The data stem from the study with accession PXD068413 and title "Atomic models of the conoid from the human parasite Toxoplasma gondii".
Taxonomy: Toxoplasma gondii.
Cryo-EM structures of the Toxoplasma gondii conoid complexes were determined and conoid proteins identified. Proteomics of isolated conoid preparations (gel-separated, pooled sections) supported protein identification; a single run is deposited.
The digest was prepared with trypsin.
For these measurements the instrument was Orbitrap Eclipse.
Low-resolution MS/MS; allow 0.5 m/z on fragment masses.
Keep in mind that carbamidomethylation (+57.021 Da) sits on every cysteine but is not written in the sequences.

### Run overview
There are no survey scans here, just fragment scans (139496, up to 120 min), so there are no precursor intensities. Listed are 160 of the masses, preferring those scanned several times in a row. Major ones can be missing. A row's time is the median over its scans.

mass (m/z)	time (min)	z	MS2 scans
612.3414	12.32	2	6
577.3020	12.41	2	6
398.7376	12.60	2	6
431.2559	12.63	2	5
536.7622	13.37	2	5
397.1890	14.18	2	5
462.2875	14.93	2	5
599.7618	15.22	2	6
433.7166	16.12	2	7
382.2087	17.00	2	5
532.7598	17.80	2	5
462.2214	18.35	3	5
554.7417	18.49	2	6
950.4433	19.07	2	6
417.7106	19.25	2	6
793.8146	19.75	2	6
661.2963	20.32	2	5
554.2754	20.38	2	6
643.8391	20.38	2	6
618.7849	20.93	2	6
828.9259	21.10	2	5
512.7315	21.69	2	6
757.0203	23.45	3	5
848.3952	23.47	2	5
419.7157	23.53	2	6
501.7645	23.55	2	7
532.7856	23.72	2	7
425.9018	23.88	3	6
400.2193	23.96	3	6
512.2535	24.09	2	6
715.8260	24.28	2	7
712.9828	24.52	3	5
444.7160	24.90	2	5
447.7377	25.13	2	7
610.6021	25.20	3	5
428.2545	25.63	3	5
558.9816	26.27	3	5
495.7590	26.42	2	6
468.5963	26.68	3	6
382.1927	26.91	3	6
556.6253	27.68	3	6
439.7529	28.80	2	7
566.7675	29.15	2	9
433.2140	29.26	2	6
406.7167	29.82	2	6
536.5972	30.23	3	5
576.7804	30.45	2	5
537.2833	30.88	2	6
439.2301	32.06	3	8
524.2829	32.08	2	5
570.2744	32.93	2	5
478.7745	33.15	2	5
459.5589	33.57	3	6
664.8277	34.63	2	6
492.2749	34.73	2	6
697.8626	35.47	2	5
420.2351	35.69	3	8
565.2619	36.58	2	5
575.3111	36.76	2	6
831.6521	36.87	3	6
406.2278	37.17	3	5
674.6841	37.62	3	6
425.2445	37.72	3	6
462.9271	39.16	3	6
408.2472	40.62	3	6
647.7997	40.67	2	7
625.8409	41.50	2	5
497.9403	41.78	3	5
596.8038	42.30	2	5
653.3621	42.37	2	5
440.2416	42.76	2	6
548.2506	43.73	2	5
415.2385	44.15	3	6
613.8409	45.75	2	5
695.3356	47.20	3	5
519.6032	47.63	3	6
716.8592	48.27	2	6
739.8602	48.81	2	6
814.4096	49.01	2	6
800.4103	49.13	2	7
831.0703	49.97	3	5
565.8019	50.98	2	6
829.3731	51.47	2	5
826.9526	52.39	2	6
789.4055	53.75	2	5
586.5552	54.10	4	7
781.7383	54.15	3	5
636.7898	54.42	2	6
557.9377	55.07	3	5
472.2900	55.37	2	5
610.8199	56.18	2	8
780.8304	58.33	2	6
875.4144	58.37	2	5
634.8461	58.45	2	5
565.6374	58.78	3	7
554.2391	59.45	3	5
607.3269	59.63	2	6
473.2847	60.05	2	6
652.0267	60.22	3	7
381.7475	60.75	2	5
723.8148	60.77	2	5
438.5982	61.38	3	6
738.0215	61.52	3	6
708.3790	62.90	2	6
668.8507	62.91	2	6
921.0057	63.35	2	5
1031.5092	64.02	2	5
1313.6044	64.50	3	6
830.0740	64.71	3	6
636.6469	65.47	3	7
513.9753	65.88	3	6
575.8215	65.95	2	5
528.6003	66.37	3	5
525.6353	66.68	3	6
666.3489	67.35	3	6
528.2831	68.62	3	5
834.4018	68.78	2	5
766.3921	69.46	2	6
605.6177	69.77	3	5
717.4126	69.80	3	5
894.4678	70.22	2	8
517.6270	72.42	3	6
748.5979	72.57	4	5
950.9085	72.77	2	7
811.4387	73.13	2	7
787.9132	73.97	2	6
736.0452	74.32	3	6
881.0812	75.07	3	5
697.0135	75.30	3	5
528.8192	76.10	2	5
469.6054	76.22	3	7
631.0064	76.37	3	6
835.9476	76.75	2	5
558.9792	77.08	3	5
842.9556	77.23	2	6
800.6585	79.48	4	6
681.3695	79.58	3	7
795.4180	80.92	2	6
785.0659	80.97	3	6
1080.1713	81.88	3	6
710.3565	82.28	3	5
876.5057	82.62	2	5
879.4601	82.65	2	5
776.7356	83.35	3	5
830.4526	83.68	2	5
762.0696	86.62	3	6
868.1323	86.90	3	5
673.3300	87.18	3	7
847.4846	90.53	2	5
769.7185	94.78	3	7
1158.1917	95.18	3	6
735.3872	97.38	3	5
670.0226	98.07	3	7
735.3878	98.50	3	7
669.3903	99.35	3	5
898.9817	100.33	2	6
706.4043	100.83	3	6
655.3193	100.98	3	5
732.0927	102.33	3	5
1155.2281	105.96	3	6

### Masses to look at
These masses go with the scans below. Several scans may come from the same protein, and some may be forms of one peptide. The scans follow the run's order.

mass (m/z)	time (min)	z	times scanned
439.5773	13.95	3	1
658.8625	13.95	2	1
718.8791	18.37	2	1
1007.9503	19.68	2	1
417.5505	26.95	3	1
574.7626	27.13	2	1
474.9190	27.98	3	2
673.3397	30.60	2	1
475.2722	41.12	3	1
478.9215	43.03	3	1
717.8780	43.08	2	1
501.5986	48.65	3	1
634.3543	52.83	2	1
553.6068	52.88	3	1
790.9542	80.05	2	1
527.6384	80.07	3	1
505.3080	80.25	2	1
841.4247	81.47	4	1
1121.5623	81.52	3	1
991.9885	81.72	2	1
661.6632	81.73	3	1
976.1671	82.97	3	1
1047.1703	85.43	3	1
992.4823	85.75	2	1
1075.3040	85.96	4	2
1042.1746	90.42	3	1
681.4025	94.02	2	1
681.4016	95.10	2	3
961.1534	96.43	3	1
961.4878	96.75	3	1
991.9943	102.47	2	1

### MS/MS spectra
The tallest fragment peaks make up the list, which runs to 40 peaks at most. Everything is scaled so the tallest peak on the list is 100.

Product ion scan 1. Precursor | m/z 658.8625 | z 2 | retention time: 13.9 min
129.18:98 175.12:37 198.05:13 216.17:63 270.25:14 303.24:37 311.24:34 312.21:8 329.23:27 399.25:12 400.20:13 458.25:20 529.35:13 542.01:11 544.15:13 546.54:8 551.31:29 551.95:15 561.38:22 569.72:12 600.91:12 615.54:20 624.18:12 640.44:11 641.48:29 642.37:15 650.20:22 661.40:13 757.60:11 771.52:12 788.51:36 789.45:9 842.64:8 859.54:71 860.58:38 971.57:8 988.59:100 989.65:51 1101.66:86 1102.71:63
Match: SKLEAQVEEKR
Posterior probability: 0.99
Other possibilities: nothing close
Peak annotations: 988.59: y8, 1101.66: y9, 859.54: y7, 1102.71: y9 iso1, 216.17: b2, 989.65: y8 iso1, 860.58: y7 iso1, 175.12: y1, 303.24: y2, 788.51: y6, 311.24: b3-H2O, 551.31: y9++, 329.23: b3, 561.38: y4, 650.20: prec-H2O++, 615.54: y10++, 458.25: b4, 529.35: b5, 198.05: b2-H2O, 771.52: y6-NH3, 640.44: b6-NH3, 789.45: y6 iso1, 971.57: y8-NH3

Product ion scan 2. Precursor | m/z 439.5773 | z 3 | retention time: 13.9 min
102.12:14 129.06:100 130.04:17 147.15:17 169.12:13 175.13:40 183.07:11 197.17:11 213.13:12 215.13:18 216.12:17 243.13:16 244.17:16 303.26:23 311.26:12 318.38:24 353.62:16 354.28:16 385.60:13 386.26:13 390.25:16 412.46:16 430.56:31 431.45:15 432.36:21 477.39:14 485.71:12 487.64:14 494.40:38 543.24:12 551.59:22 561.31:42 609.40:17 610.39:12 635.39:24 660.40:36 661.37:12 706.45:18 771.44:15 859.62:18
Same neutral mass as scan 1, in a different charge state and at about the same time. Recurring here: scan 1's y1, y2, y4, y7 and y9++.
Match: SKLEAQVEEKR
Posterior probability: 0.99
Other possibilities: nothing close
Peak annotations: 561.31: y4, 175.13: y1, 660.40: y5, 430.56: y7++, 303.26: y2, 551.59: y9++, 432.36: y3, 859.62: y7, 771.44: y6-NH3, 661.37: y5 iso1, 311.26: b3-H2O

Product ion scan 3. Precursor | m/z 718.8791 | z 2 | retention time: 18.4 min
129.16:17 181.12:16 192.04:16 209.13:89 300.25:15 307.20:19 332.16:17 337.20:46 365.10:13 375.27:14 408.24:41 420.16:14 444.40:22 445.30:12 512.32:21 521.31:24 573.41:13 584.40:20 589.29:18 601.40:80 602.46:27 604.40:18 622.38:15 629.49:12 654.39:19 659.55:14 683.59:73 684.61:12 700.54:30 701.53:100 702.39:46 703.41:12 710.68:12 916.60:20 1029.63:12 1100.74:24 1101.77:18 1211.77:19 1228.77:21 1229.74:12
Match: AHQAITLTPENNK
Posterior probability: 0.99
Other possibilities: nothing close
Peak annotations: 209.13: b2, 601.40: y5, 683.59: y12++, 337.20: b3, 702.39: y6, 408.24: b4, 602.46: y5 iso1, 1100.74: y10, 521.31: b5, 1228.77: y11, 916.60: y8, 584.40: y5-NH3, 1211.77: y11-NH3, 1101.77: y10 iso1, 604.40: b6-H2O, 129.16: y1-H2O, 181.12: a2, 622.38: b6, 375.27: y3, 1229.74: y11 iso1, 1029.63: y9, 703.41: y6 iso1

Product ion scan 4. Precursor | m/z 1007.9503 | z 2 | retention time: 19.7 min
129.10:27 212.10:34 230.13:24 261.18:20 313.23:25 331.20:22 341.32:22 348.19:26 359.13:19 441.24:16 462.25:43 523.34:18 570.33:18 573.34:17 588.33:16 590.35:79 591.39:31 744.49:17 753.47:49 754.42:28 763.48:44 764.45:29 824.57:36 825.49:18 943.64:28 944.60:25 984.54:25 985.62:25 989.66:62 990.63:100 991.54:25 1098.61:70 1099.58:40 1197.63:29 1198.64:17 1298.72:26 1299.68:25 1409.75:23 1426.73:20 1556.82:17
Match: ASATQEQTVNCAYGANSNK as its M+1 isotope
Posterior probability: 0.99
Other possibilities: nothing close
Peak annotations: 590.35: y6, 1098.61: y10, 753.47: y7, 462.25: y4, 1099.58: y10 iso1, 824.57: y8, 212.10: b3-H2O, 591.39: y6 iso1, 1197.63: y11, 754.42: y7 iso1, 1298.72: y12, 348.19: y3, 984.54: y9, 313.23: b4-H2O, 1299.68: y12 iso1, 230.13: b3, 1409.75: y13-NH3, 331.20: b4, 261.18: y2, 1426.73: y13, 825.49: y8 iso1, 570.33: b6-H2O, 573.34: y6-NH3, 1198.64: y11 iso1, 441.24: b5-H2O, 588.33: b6

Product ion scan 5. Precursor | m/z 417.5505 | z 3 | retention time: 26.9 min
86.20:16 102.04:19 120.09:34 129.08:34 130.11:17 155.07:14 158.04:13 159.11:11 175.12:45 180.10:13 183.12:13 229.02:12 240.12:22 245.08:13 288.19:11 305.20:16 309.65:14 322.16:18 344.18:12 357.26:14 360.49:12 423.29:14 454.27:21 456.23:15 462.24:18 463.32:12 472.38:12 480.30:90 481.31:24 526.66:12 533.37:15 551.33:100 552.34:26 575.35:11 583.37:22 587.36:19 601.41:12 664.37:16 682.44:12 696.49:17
Match: EKVDEVAGTFR
Posterior probability: 0.99
Other possibilities: nothing close
Peak annotations: 551.33: y5, 480.30: y4, 175.12: y1, 120.09: immonium F, 552.34: y5 iso1, 481.31: y4 iso1, 240.12: b2-H2O, 454.27: b4-H2O, 102.04: a1, 462.24: y4-H2O, 322.16: y2, 305.20: y2-NH3, 533.37: y5-H2O, 456.23: b9-H2O++, 423.29: y3, 357.26: b3, 472.38: b4, 601.41: b5

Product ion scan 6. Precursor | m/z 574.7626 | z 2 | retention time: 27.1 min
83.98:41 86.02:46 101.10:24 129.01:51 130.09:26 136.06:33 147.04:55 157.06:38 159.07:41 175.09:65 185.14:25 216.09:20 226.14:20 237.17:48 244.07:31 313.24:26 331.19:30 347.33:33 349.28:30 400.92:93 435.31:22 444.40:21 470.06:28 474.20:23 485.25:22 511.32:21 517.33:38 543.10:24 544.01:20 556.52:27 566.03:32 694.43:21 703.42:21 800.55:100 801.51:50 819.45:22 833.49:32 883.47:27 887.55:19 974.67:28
Match: unassigned

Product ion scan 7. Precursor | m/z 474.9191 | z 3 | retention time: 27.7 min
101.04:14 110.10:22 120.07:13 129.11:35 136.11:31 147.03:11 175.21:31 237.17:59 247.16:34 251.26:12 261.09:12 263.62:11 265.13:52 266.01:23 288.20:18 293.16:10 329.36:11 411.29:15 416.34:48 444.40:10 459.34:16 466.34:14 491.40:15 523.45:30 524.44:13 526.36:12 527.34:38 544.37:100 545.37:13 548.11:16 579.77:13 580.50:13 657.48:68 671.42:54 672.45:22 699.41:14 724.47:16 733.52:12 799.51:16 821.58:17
Match: none found

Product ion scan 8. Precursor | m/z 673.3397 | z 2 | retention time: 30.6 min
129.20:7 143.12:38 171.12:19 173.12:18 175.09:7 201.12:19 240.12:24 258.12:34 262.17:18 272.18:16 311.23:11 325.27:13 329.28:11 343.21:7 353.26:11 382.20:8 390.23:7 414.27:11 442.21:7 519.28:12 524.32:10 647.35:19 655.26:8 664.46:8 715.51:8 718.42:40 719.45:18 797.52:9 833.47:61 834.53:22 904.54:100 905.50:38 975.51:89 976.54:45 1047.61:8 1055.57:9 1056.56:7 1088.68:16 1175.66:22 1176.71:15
Match: GISLAADAQEQSR
Posterior probability: 0.99
Other possibilities: nothing close
Peak annotations: 904.54: y8, 975.51: y9, 833.47: y7, 976.54: y9 iso1, 718.42: y6, 905.50: y8 iso1, 143.12: a2, 258.12: b3, 240.12: b3-H2O, 1175.66: y11, 834.53: y7 iso1, 171.12: b2, 647.35: y5, 719.45: y6 iso1, 262.17: y2, 1088.68: y10, 1176.71: y11 iso1, 519.28: y4, 353.26: b4-H2O, 414.27: a5, 664.46: prec-H2O++, 442.21: b5, 175.09: y1, 343.21: a4, 390.23: y3

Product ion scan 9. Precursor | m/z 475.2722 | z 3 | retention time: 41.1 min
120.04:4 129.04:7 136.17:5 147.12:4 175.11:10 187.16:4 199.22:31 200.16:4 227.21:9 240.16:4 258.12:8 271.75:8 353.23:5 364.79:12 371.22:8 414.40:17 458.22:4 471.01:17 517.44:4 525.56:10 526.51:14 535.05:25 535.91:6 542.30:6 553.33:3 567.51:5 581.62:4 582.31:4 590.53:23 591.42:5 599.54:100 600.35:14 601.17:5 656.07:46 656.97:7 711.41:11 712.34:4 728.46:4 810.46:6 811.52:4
Match: LLEQIVGEPNRR
Posterior probability: 0.99
Other possibilities: nothing close
Peak annotations: 599.54: y10++, 656.07: y11++, 199.22: a2, 535.05: y9++, 590.53: y10-H2O++, 414.40: y7++, 471.01: y8++, 364.79: y6++, 711.41: y6-NH3, 175.11: y1, 227.21: b2, 271.75: y4++, 810.46: y7-NH3, 542.30: y4, 728.46: y6, 712.34: y6-NH3 iso1, 811.52: y7-NH3 iso1

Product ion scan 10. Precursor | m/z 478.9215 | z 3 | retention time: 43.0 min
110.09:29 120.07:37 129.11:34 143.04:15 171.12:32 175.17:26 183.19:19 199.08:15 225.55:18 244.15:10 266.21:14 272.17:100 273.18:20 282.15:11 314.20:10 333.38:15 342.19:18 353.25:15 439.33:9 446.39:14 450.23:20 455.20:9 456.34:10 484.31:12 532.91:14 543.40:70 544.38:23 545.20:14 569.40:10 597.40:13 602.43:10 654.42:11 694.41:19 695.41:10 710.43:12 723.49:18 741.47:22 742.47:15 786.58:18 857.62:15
Match: GSHAPPFPTPLGTR
Posterior probability: 0.99
Other possibilities: nothing close
Peak annotations: 272.17: y5++, 543.40: y5, 120.07: immonium F, 110.09: immonium H, 175.17: y1, 544.38: y5 iso1, 741.47: y7, 450.23: b5, 694.41: b7, 723.49: y7-H2O, 353.25: b4, 333.38: y3, 446.39: y4, 282.15: b3, 695.41: b7 iso1

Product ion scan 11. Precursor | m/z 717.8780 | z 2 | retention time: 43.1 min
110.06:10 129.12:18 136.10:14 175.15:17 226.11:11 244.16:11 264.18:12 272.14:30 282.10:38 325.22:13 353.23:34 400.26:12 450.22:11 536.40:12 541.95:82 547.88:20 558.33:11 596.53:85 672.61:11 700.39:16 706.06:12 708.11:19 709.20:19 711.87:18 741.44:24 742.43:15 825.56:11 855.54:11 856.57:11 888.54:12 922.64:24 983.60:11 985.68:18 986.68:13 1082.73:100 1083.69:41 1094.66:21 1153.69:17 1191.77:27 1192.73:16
Same neutral mass as scan 10, in a different charge state and at about the same time. Shared peaks include that scan's b3, b4, b5, y1 and y7.
Match: GSHAPPFPTPLGTR
Posterior probability: 0.90
Other possibilities: nothing close
Peak annotations: 1082.73: y10, 541.95: y10++, 1083.69: y10 iso1, 282.10: b3, 353.23: b4, 741.44: y7, 709.20: prec-H2O++, 985.68: y9, 1153.69: y11, 175.15: y1, 742.43: y7 iso1, 325.22: a4, 986.68: y9 iso1, 888.54: y8, 264.18: b3-H2O, 450.22: b5, 110.06: immonium H

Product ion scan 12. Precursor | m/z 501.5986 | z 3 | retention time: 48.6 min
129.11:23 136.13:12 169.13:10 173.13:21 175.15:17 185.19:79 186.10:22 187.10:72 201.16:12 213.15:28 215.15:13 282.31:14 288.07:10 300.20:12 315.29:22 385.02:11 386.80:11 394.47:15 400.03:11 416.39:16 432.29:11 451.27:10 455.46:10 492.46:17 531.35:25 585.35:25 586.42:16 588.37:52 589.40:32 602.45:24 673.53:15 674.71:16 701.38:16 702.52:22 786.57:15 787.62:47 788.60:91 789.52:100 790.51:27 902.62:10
Match: not identified

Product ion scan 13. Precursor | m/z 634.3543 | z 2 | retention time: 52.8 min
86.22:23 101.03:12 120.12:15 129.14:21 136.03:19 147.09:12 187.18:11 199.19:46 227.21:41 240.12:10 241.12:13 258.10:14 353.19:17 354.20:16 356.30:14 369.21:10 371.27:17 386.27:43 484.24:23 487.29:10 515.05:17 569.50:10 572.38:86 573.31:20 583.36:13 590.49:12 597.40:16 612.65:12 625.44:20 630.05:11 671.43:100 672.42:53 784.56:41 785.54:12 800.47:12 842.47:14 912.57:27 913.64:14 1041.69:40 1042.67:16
Against scan 9, this peptide measures about 156.10 Da lighter. Recurring here: that scan's b2. Shifted by that mass: that scan's y4 to 386.27 (y3 here), y6 to 572.38 (y5 here).
Match: LLEQIVGEPNR
Posterior probability: 0.99
Other possibilities: nothing close
Peak annotations: 671.43: y6, 572.38: y5, 672.42: y6 iso1, 199.19: a2, 386.27: y3, 784.56: y7, 227.21: b2, 1041.69: y9, 912.57: y8, 484.24: b4, 625.44: prec-H2O++, 573.31: y5 iso1, 597.40: b5, 1042.67: y9 iso1, 356.30: b3, 913.64: y8 iso1, 785.54: y7 iso1, 369.21: y3-NH3

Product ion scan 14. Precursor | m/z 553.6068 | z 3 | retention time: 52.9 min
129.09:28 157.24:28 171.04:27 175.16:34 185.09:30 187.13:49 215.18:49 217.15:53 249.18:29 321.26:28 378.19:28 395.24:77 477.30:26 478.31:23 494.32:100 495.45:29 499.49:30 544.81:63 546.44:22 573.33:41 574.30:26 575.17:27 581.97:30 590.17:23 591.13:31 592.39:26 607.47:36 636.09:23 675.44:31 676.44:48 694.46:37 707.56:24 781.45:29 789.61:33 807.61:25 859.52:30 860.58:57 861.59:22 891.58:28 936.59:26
Match: M[Oxidation]TEVLGGSSSSLVYGR
Posterior probability: 0.99
Other possibilities: nothing close
Peak annotations: 494.32: y4, 395.24: y3, 215.18: y2-NH3, 694.46: y6, 607.47: y5, 175.16: y1, 249.18: b2, 781.45: y7, 495.45: y4 iso1, 378.19: b3, 157.24: y1-H2O, 477.30: b4 or y4-NH3

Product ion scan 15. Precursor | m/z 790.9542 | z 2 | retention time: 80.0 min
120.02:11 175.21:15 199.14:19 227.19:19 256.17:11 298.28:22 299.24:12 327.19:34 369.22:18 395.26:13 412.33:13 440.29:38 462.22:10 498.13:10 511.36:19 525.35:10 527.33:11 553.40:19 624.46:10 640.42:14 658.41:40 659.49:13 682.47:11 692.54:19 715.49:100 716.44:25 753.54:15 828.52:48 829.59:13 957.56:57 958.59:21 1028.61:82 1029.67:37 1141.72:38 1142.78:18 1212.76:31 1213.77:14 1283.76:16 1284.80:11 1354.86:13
Match: ILAAALAELGPVSAER
Posterior probability: 0.99
Other possibilities: nothing close
Peak annotations: 715.49: y7, 1028.61: y10, 957.56: y9, 828.52: y8, 658.41: y6, 1141.72: y11, 440.29: b5, 1029.67: y10 iso1, 1212.76: y12, 716.44: y7 iso1, 298.28: b3, 958.59: y9 iso1, 227.19: b2, 199.14: a2, 553.40: b6, 1142.78: y11 iso1, 369.22: b4, 1283.76: y13, 175.21: y1, 753.54: b8, 640.42: y6-H2O, 1213.77: y12 iso1, 659.49: y6 iso1, 829.59: y8 iso1, 1354.86: y14, 412.33: a5, 1284.80: y13 iso1, 462.22: y4, 624.46: b7, 525.35: a6

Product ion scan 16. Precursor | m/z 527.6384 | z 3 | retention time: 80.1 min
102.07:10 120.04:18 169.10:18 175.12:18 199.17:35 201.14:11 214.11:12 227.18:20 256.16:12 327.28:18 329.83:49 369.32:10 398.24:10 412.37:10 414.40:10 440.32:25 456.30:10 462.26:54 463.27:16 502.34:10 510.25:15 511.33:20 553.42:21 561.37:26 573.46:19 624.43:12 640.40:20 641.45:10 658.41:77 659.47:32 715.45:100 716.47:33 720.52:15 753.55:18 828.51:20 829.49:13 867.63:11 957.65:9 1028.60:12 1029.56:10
The same neutral mass as scan 15, at another charge and at about the same time. Recurring here: that scan's b8, y1, y4, y6, y7, y8, y9 and y10.
Match: ILAAALAELGPVSAER
Posterior probability: 0.99
Other possibilities: nothing close
Peak annotations: 715.45: y7, 658.41: y6, 462.26: y4, 329.83: y6++, 199.17: a2, 716.47: y7 iso1, 659.47: y6 iso1, 561.37: y5, 440.32: b5, 553.42: b6, 828.51: y8, 640.40: y6-H2O, 227.18: b2, 753.55: b8, 175.12: y1, 463.27: y4 iso1, 829.49: y8 iso1, 1028.60: y10, 624.43: b7, 369.32: b4, 412.37: a5, 1029.56: y10 iso1, 641.45: y6-H2O iso1, 957.65: y9

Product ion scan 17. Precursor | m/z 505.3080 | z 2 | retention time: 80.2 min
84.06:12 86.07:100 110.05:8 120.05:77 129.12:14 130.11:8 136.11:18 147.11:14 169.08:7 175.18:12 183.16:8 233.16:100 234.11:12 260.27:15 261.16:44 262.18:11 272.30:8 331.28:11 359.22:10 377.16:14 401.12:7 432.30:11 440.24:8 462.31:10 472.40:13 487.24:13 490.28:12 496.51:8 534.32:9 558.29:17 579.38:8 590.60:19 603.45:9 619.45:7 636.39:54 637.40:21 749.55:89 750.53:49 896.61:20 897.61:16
Match: LFLGFTALK
Posterior probability: 0.99
Other possibilities: nothing close
Peak annotations: 233.16: a2, 749.55: y7, 120.05: immonium F, 636.39: y6, 261.16: b2, 637.40: y6 iso1, 896.61: y8, 260.27: y2, 147.11: y1, 129.12: y1-H2O, 331.28: y3, 432.30: y4, 496.51: prec-H2O++, 579.38: y5, 619.45: y6-NH3

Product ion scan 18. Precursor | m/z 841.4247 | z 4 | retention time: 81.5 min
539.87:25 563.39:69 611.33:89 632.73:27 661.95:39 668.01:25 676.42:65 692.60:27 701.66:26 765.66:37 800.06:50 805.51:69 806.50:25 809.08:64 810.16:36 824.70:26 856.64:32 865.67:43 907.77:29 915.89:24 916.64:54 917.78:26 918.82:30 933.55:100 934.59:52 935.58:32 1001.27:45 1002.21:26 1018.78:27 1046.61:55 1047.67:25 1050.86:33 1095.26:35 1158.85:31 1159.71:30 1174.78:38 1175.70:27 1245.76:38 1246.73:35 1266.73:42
Match: SEHKLQSM[Oxidation]TETIQSLTTSVAQLQEISDVSR
Posterior probability: 0.90
Other possibilities: nothing close
Peak annotations: 933.55: y8, 611.33: b16+++, 805.51: y7, 563.39: y5, 676.42: y6, 809.08: b14++, 1046.61: y9, 934.59: y8 iso1, 865.67: b15++, 1245.76: y11, 1174.78: y10, 765.66: b13++, 1095.26: b20++, 1246.73: y11 iso1, 1175.70: y10 iso1, 701.66: b12++, 1047.67: y9 iso1, 806.50: y7 iso1, 915.89: b16++

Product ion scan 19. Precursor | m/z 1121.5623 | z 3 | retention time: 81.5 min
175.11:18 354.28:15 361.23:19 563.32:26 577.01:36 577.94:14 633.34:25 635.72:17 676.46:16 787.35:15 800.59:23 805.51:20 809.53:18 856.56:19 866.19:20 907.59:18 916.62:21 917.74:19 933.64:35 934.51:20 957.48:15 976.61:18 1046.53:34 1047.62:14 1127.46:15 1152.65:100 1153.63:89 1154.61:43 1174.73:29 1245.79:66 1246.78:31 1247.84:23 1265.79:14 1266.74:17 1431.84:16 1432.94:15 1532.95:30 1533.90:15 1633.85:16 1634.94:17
The same neutral mass as scan 18, in a different charge state and at about the same time. Recurring here: that scan's y5, y6, y7, y8, y9, y10 and y11.
Match: SEHKLQSM[Oxidation]TETIQSLTTSVAQLQEISDVSR
Posterior probability: 0.99
Other possibilities: nothing close
Peak annotations: 1152.65: y21++, 1245.79: y11, 933.64: y8, 1046.53: y9, 1246.78: y11 iso1, 1532.95: y14, 1174.73: y10, 563.32: y5, 934.51: y8 iso1, 805.51: y7, 361.23: y3, 856.56: b15-H2O++, 175.11: y1, 1634.94: y15 iso1, 676.46: y6, 1431.84: y13, 1633.85: y15, 787.35: y7-H2O, 1432.94: y13 iso1, 957.48: b8, 354.28: b3, 1533.90: y14 iso1, 1047.62: y9 iso1

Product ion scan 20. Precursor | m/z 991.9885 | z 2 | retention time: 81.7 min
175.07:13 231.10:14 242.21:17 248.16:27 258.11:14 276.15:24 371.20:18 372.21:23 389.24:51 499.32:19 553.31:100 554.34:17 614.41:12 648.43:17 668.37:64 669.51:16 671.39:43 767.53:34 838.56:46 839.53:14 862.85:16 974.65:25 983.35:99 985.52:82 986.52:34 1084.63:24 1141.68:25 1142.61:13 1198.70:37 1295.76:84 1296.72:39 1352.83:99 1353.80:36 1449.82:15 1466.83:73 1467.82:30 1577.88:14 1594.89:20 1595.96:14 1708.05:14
Match: QFLQNGPGGVFAVDGSSFR
Posterior probability: 0.99
Other possibilities: nothing close
Peak annotations: 553.31: y5, 983.35: prec-H2O++, 1352.83: y14, 1295.76: y13, 985.52: y9, 1466.83: y15, 668.37: y6, 389.24: b3, 838.56: y8, 671.39: b6-NH3, 1296.72: y13 iso1, 1198.70: y12, 1353.80: y14 iso1, 767.53: y7, 986.52: y9 iso1, 1467.82: y15 iso1, 248.16: a2, 1141.68: y11, 1084.63: y10, 276.15: b2, 372.21: b3-NH3, 1594.89: y16, 499.32: b4-H2O, 371.20: b3-H2O, 648.43: y13++, 554.34: y5 iso1, 669.51: y6 iso1, 1449.82: y15-NH3, 1577.88: y16-NH3, 1595.96: y16 iso1, 839.53: y8 iso1, 258.11: b2-H2O, 1708.05: y17, 175.07: y1, 1142.61: y11 iso1, 614.41: b5-NH3

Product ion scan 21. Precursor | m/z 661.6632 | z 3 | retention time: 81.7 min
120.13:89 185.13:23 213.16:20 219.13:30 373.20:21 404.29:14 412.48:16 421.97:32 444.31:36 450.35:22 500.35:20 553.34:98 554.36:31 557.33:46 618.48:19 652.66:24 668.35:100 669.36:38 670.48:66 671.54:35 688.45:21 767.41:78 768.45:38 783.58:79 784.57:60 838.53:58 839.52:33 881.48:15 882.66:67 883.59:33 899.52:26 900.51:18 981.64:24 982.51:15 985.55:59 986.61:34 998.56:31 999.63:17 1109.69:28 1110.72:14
Same neutral mass as scan 20, at another charge and at about the same time. The peaks in common include that scan's y5, y6, y7, y8 and y9.
Match: QFLQNGPGGVFAVDGSSFR
Posterior probability: 0.90
Other possibilities: nothing close
Peak annotations: 668.35: y6, 553.34: y5, 120.13: immonium F, 767.41: y7, 985.55: y9, 838.53: y8, 669.36: y6 iso1, 768.45: y7 iso1, 986.61: y9 iso1, 839.52: y8 iso1, 998.56: b10, 554.36: y5 iso1, 899.52: b9, 450.35: b9++, 688.45: b6, 900.51: b9 iso1, 999.63: b10 iso1, 881.48: b9-H2O

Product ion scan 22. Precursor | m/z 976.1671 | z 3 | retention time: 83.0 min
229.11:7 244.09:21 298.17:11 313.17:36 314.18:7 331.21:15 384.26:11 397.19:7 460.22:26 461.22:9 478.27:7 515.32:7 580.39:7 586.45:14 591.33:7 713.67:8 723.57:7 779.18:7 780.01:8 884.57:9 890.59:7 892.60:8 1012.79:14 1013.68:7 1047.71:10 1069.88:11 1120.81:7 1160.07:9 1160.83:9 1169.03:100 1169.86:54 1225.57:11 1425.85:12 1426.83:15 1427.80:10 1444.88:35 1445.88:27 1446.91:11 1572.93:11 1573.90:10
Match: DQSFLPTNAPVAIQPHYYGQLPSVQR
Posterior probability: 0.90
Other possibilities: nothing close
Peak annotations: 1169.03: y21++, 313.17: b3-H2O, 1444.88: y12, 1445.88: y12 iso1, 460.22: b4-H2O, 244.09: b2, 1426.83: y12-H2O, 331.21: b3, 586.45: y5, 1012.79: y18++, 1069.88: y19++, 384.26: y3-H2O, 1225.57: y22++, 1572.93: y13, 1573.90: y13 iso1, 1047.71: y9, 884.57: y8, 713.67: y19+++, 478.27: b4, 591.33: b5

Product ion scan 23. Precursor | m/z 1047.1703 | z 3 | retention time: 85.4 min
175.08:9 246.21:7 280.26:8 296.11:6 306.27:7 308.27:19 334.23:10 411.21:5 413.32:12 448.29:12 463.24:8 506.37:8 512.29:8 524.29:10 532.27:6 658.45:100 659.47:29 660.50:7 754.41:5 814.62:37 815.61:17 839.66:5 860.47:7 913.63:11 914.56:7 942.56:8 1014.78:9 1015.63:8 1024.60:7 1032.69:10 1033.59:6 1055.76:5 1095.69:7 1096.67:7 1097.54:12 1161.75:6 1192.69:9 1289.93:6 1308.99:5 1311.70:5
Match: ESPPLPTGYLGQAGYM[Oxidation]DGQM[Oxidation]TVGVPLSDVK
Posterior probability: 0.90
Other possibilities: nothing close
Peak annotations: 658.45: y6, 814.62: y8, 659.47: y6 iso1, 815.61: y8 iso1, 448.29: y4, 913.63: y9, 524.29: b5, 1014.78: y19++ or y10, 506.37: b5-H2O, 942.56: b9, 246.21: y2, 1161.75: y11, 296.11: b3-H2O, 1055.76: b10, 411.21: b4, 1311.70: b13, 1308.99: y25++

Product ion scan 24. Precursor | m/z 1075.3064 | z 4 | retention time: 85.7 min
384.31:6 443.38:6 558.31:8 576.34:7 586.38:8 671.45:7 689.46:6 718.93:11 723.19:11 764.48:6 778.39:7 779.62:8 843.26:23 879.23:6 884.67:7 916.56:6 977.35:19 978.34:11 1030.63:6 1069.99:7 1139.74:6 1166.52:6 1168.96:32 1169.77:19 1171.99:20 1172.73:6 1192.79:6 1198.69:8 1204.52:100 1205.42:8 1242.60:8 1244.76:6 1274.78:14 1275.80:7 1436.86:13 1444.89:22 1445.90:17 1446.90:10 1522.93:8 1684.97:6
Against scan 22, this peptide measures about 1371.72 Da heavier. The peaks in common include that scan's y5, y8, y12, y19++ and y21++.
Match: TAAGQFLPPPTYKDQSFLPTNAPVAIQPHYYGQLPSVQR
Posterior probability: 0.90
Other possibilities: nothing close
Peak annotations: 1168.96: y21++, 843.26: b16-H2O++ or y14++, 1444.89: y12, 1171.99: y31+++, 977.35: y17++, 1445.90: y12 iso1, 723.19: y12++, 586.38: y5, 779.62: y21+++, 558.31: b6-H2O, 671.45: b7-H2O, 1069.99: y19++, 576.34: b6, 884.67: y8, 384.31: y3-H2O, 1192.79: y10-H2O, 1244.76: b12, 1684.97: b16-H2O, 689.46: b7, 879.23: y15++

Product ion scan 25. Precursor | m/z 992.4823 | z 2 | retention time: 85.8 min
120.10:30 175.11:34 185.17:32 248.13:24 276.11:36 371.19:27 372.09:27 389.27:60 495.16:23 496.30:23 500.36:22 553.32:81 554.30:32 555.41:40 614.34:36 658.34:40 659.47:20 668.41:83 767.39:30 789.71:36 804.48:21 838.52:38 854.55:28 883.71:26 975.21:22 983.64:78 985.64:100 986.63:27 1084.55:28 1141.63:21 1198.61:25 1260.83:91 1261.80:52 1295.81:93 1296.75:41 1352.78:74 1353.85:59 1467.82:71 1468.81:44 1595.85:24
Relative to scan 21, this peptide measures about 0.98 Da heavier. Recurring here: that scan's y5, y6, y7, y8 and y9.
Match: QFLQN[Deamidated]GPGGVFAVDGSSFR
Posterior probability: 0.95
Other possibilities: nothing close
Peak annotations: 985.64: y9, 1295.81: y13, 668.41: y6, 553.32: y5, 983.64: prec-H2O++, 1352.78: y14, 1467.82: y15, 389.27: b3, 1353.85: y14 iso1, 1468.81: y15 iso1, 1296.75: y13 iso1, 838.52: y8, 276.11: b2, 614.34: b5-H2O, 175.11: y1, 554.30: y5 iso1, 120.10: immonium F, 767.39: y7, 1084.55: y10, 986.63: y9 iso1, 372.09: b3-NH3, 371.19: b3-H2O, 1198.61: y12, 248.13: a2, 1595.85: y16, 496.30: y4, 500.36: b4-NH3, 1141.63: y11

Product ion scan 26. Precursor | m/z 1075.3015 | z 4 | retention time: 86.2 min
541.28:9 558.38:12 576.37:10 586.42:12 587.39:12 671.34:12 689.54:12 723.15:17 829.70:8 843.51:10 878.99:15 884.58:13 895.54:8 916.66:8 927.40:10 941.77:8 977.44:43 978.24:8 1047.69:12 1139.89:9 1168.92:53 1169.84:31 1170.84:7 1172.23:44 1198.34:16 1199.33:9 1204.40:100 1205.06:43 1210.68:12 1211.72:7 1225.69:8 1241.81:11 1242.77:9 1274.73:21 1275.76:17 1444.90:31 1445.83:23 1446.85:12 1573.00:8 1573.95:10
Same precursor as scan 24. Recurring here: scan 24's b7, y5, y8, y12, y12++, y15++, y17++ and y21++.
Match: TAAGQFLPPPTYKDQSFLPTNAPVAIQPHYYGQLPSVQR
Posterior probability: 0.90
Other possibilities: nothing close
Peak annotations: 1204.40: y32+++, 1168.92: y21++, 977.44: y17++, 1444.90: y12, 1445.83: y12 iso1, 723.15: y12++, 878.99: y15++, 884.58: y8, 1047.69: y9, 1210.68: y10, 586.42: y5, 689.54: b7, 558.38: b6-H2O, 1241.81: y33+++, 576.37: b6, 1573.00: y13, 895.54: y24+++, 1211.72: y10 iso1

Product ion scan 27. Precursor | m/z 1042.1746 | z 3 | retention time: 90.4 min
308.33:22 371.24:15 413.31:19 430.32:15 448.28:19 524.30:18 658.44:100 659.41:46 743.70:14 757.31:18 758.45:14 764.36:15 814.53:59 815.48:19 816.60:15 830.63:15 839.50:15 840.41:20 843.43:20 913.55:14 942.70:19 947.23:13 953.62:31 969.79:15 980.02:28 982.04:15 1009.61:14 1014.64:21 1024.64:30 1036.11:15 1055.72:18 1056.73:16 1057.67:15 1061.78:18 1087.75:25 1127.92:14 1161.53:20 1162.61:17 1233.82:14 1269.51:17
Match: ESPPLPTGYLGQAGYMDGQM[Oxidation]TVGVPLSDVK as its M+1 isotope
Posterior probability: 0.70
Other possibilities: ESPPLPTGYLGQAGYM[Oxidation]DGQMTVGVPLSDVK as its M+1 isotope, probability 0.20
Localization is not certain.
Peak annotations for the first candidate: 658.44: y6, 814.53: y8, 659.41: y6 iso1, 1014.64: y10, 1161.53: y11, 942.70: y18++, 448.28: y4, 815.48: y8 iso1, 1055.72: b20++ or b10, 524.30: b5, 1162.61: y11 iso1, 430.32: y4-H2O, 982.04: b19++, 1036.11: prec-H2O+++, 913.55: y9, 1233.82: b24++

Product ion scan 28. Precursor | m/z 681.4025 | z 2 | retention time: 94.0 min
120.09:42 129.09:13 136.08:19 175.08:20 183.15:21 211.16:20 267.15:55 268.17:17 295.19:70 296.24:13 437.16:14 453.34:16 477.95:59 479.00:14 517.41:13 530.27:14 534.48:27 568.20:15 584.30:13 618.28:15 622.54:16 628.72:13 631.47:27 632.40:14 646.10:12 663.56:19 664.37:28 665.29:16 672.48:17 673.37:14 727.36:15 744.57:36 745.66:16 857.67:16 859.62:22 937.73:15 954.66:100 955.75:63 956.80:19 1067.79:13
Match: FFLPLLTNAAVR
Posterior probability: 0.99
Other possibilities: nothing close
Peak annotations: 954.66: y9, 295.19: b2, 955.75: y9 iso1, 477.95: y9++, 267.15: a2, 744.57: y7, 631.47: y6, 534.48: y10++, 175.08: y1, 672.48: prec-H2O++, 857.67: y8, 745.66: y7 iso1, 618.28: b5, 632.40: y6 iso1, 530.27: y5, 1067.79: y10

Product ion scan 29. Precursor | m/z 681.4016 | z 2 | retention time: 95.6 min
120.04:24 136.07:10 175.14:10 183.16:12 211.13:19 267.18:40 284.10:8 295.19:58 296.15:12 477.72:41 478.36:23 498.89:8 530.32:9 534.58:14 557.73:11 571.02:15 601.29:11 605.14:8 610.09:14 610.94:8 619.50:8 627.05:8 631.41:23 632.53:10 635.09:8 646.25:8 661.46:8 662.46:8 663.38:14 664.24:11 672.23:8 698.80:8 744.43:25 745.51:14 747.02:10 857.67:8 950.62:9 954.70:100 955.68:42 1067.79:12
The same precursor as scan 28, but 2 min later. The peaks in common include scan 28's y5, y6, y7, y8, y9, y9++, y10 and y10++.
Match: FFLPLLTNAAVR
Posterior probability: 0.99
Other possibilities: nothing close
Peak annotations: 954.70: y9, 295.19: b2, 955.68: y9 iso1, 477.72: y9++, 267.18: a2, 744.43: y7, 631.41: y6, 534.58: y10++, 745.51: y7 iso1, 1067.79: y10, 632.53: y6 iso1, 175.14: y1, 530.32: y5, 857.67: y8

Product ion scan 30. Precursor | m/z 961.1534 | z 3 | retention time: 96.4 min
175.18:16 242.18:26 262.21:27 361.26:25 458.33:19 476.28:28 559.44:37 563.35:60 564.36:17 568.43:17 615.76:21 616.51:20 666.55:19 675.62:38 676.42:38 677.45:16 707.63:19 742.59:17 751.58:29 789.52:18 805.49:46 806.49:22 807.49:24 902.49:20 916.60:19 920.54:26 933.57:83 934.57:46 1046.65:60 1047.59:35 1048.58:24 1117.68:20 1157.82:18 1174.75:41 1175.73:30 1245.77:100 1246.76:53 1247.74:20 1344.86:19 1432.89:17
Compared with scan 19, the neutral mass is about 481.23 Da lighter. Shared peaks include scan 19's y3, y5, y6, y7, y8, y9, y10 and y11.
Match: LQSM[Oxidation]TETIQSLTTSVAQLQEISDVSR
Posterior probability: 0.99
Other possibilities: nothing close
Peak annotations: 1245.77: y11, 933.57: y8, 1046.65: y9, 563.35: y5, 1246.76: y11 iso1, 934.57: y8 iso1, 805.49: y7, 1174.75: y10, 676.42: y6, 675.62: b12++, 1047.59: y9 iso1, 1175.73: y10 iso1, 476.28: y4 or b4, 262.21: y2, 242.18: b2, 920.54: b8, 361.26: y3, 807.49: b7, 806.49: y7 iso1, 1117.68: b10-H2O, 902.49: b8-H2O, 458.33: b4-H2O or y4-H2O, 707.63: y13-H2O++, 916.60: y8-NH3, 1344.86: y12, 789.52: b7-H2O, 564.36: y5 iso1, 568.43: b10++, 677.45: y6 iso1, 175.18: y1

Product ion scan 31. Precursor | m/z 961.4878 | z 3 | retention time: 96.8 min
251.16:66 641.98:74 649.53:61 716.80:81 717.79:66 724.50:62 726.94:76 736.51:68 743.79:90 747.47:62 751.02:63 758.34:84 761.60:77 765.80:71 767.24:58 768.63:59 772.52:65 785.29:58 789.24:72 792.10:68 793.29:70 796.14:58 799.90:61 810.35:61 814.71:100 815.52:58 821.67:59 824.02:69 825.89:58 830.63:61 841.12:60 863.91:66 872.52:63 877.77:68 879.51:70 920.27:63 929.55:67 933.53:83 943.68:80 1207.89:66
Match: no confident match

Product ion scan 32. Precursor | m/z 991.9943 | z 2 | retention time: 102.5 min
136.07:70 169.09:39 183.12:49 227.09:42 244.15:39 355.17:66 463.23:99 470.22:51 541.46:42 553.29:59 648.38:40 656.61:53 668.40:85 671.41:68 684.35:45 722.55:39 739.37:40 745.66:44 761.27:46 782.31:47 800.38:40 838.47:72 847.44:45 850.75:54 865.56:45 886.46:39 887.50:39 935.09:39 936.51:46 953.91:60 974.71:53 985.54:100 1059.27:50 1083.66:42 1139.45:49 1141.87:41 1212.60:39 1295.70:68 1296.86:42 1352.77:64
The same neutral mass as scan 21, in a different charge state, but 21 min later. Recurring here: that scan's y5, y6, y8 and y9.
Match: QFLQNGPGGVFAVDGSSFR
Posterior probability: 0.90
Other possibilities: nothing close
Peak annotations: 985.54: y9, 668.40: y6, 838.47: y8, 1295.70: y13, 671.41: b6-NH3, 1352.77: y14, 553.29: y5, 1296.86: y13 iso1, 648.38: y13++

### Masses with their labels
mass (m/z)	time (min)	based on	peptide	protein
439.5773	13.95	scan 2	SKLEAQVEEKR	Tola protein (A0A125YG78)
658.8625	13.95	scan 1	SKLEAQVEEKR	Tola protein (A0A125YG78)
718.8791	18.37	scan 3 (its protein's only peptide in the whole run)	AHQAITLTPENNK	SRS30A (rests on one peptide)
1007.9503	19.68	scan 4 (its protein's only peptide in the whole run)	ASATQEQTVNCAYGANSNK as its M+1 isotope	SRS30A (rests on one peptide)
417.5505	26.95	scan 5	EKVDEVAGTFR	Tola protein (A0A125YG78)
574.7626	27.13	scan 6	unknown	-
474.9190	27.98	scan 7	unknown	-
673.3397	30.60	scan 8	GISLAADAQEQSR	Tola protein (A0A125YG78)
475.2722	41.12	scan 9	LLEQIVGEPNRR	Tola protein (A0A125YG78)
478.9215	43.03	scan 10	GSHAPPFPTPLGTR	Tola protein (A0A125YG78)
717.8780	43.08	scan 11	GSHAPPFPTPLGTR	Tola protein (A0A125YG78)
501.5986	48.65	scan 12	unknown	-
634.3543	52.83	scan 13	LLEQIVGEPNR	Tola protein (A0A125YG78)
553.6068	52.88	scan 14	M[Oxidation]TEVLGGSSSSLVYGR	Tola protein (A0A125YG78)
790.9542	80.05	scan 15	ILAAALAELGPVSAER	Tola protein (A0A125YG78)
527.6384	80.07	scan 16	ILAAALAELGPVSAER	Tola protein (A0A125YG78)
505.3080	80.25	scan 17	LFLGFTALK	Tola protein (A0A125YG78)
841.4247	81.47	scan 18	SEHKLQSM[Oxidation]TETIQSLTTSVAQLQEISDVSR	Tola protein (A0A125YG78)
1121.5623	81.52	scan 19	SEHKLQSM[Oxidation]TETIQSLTTSVAQLQEISDVSR	Tola protein (A0A125YG78)
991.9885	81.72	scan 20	QFLQNGPGGVFAVDGSSFR	Tola protein (A0A125YG78)
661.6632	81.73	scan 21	QFLQNGPGGVFAVDGSSFR	Tola protein (A0A125YG78)
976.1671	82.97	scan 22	DQSFLPTNAPVAIQPHYYGQLPSVQR	Tola protein (A0A125YG78)
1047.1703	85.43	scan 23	ESPPLPTGYLGQAGYM[Oxidation]DGQM[Oxidation]TVGVPLSDVK	Tola protein (A0A125YG78)
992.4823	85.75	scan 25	QFLQN[Deamidated]GPGGVFAVDGSSFR	Tola protein (A0A125YG78)
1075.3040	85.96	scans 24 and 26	TAAGQFLPPPTYKDQSFLPTNAPVAIQPHYYGQLPSVQR	Tola protein (A0A125YG78)
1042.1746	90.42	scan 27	ESPPLPTGYLGQAGYMDGQM[Oxidation]TVGVPLSDVK as its M+1 isotope (site uncertain)	Tola protein (A0A125YG78)
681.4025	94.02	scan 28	FFLPLLTNAAVR	Tola protein (A0A125YG78)
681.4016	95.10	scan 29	FFLPLLTNAAVR	Tola protein (A0A125YG78)
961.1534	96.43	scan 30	LQSM[Oxidation]TETIQSLTTSVAQLQEISDVSR	Tola protein (A0A125YG78)
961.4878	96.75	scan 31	unknown	-
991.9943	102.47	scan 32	QFLQNGPGGVFAVDGSSFR	Tola protein (A0A125YG78)

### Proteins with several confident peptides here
- Scans 1, 2, 5, 8, 9, 10, 11, 13, 14, 15, 16, 17, 18, 19, 20, 21, 22, 23, 24, 25, 26, 27, 28, 29, 30 and 32: 16 peptides of Tola protein (TGME49_231840, A0A125YG78). These scans cover residues 256-271, 417-427, 465-494, 572-587, 629-653, 672-680, 734-745, 754-772, 789-827, 839-882 and 902-912 of its 946 residues.
- Scans 3 and 4: 2 peptides of SAG-related sequence SRS30A (SRS30A, S8GA29). These scans cover residues 187-218 of its 362 residues.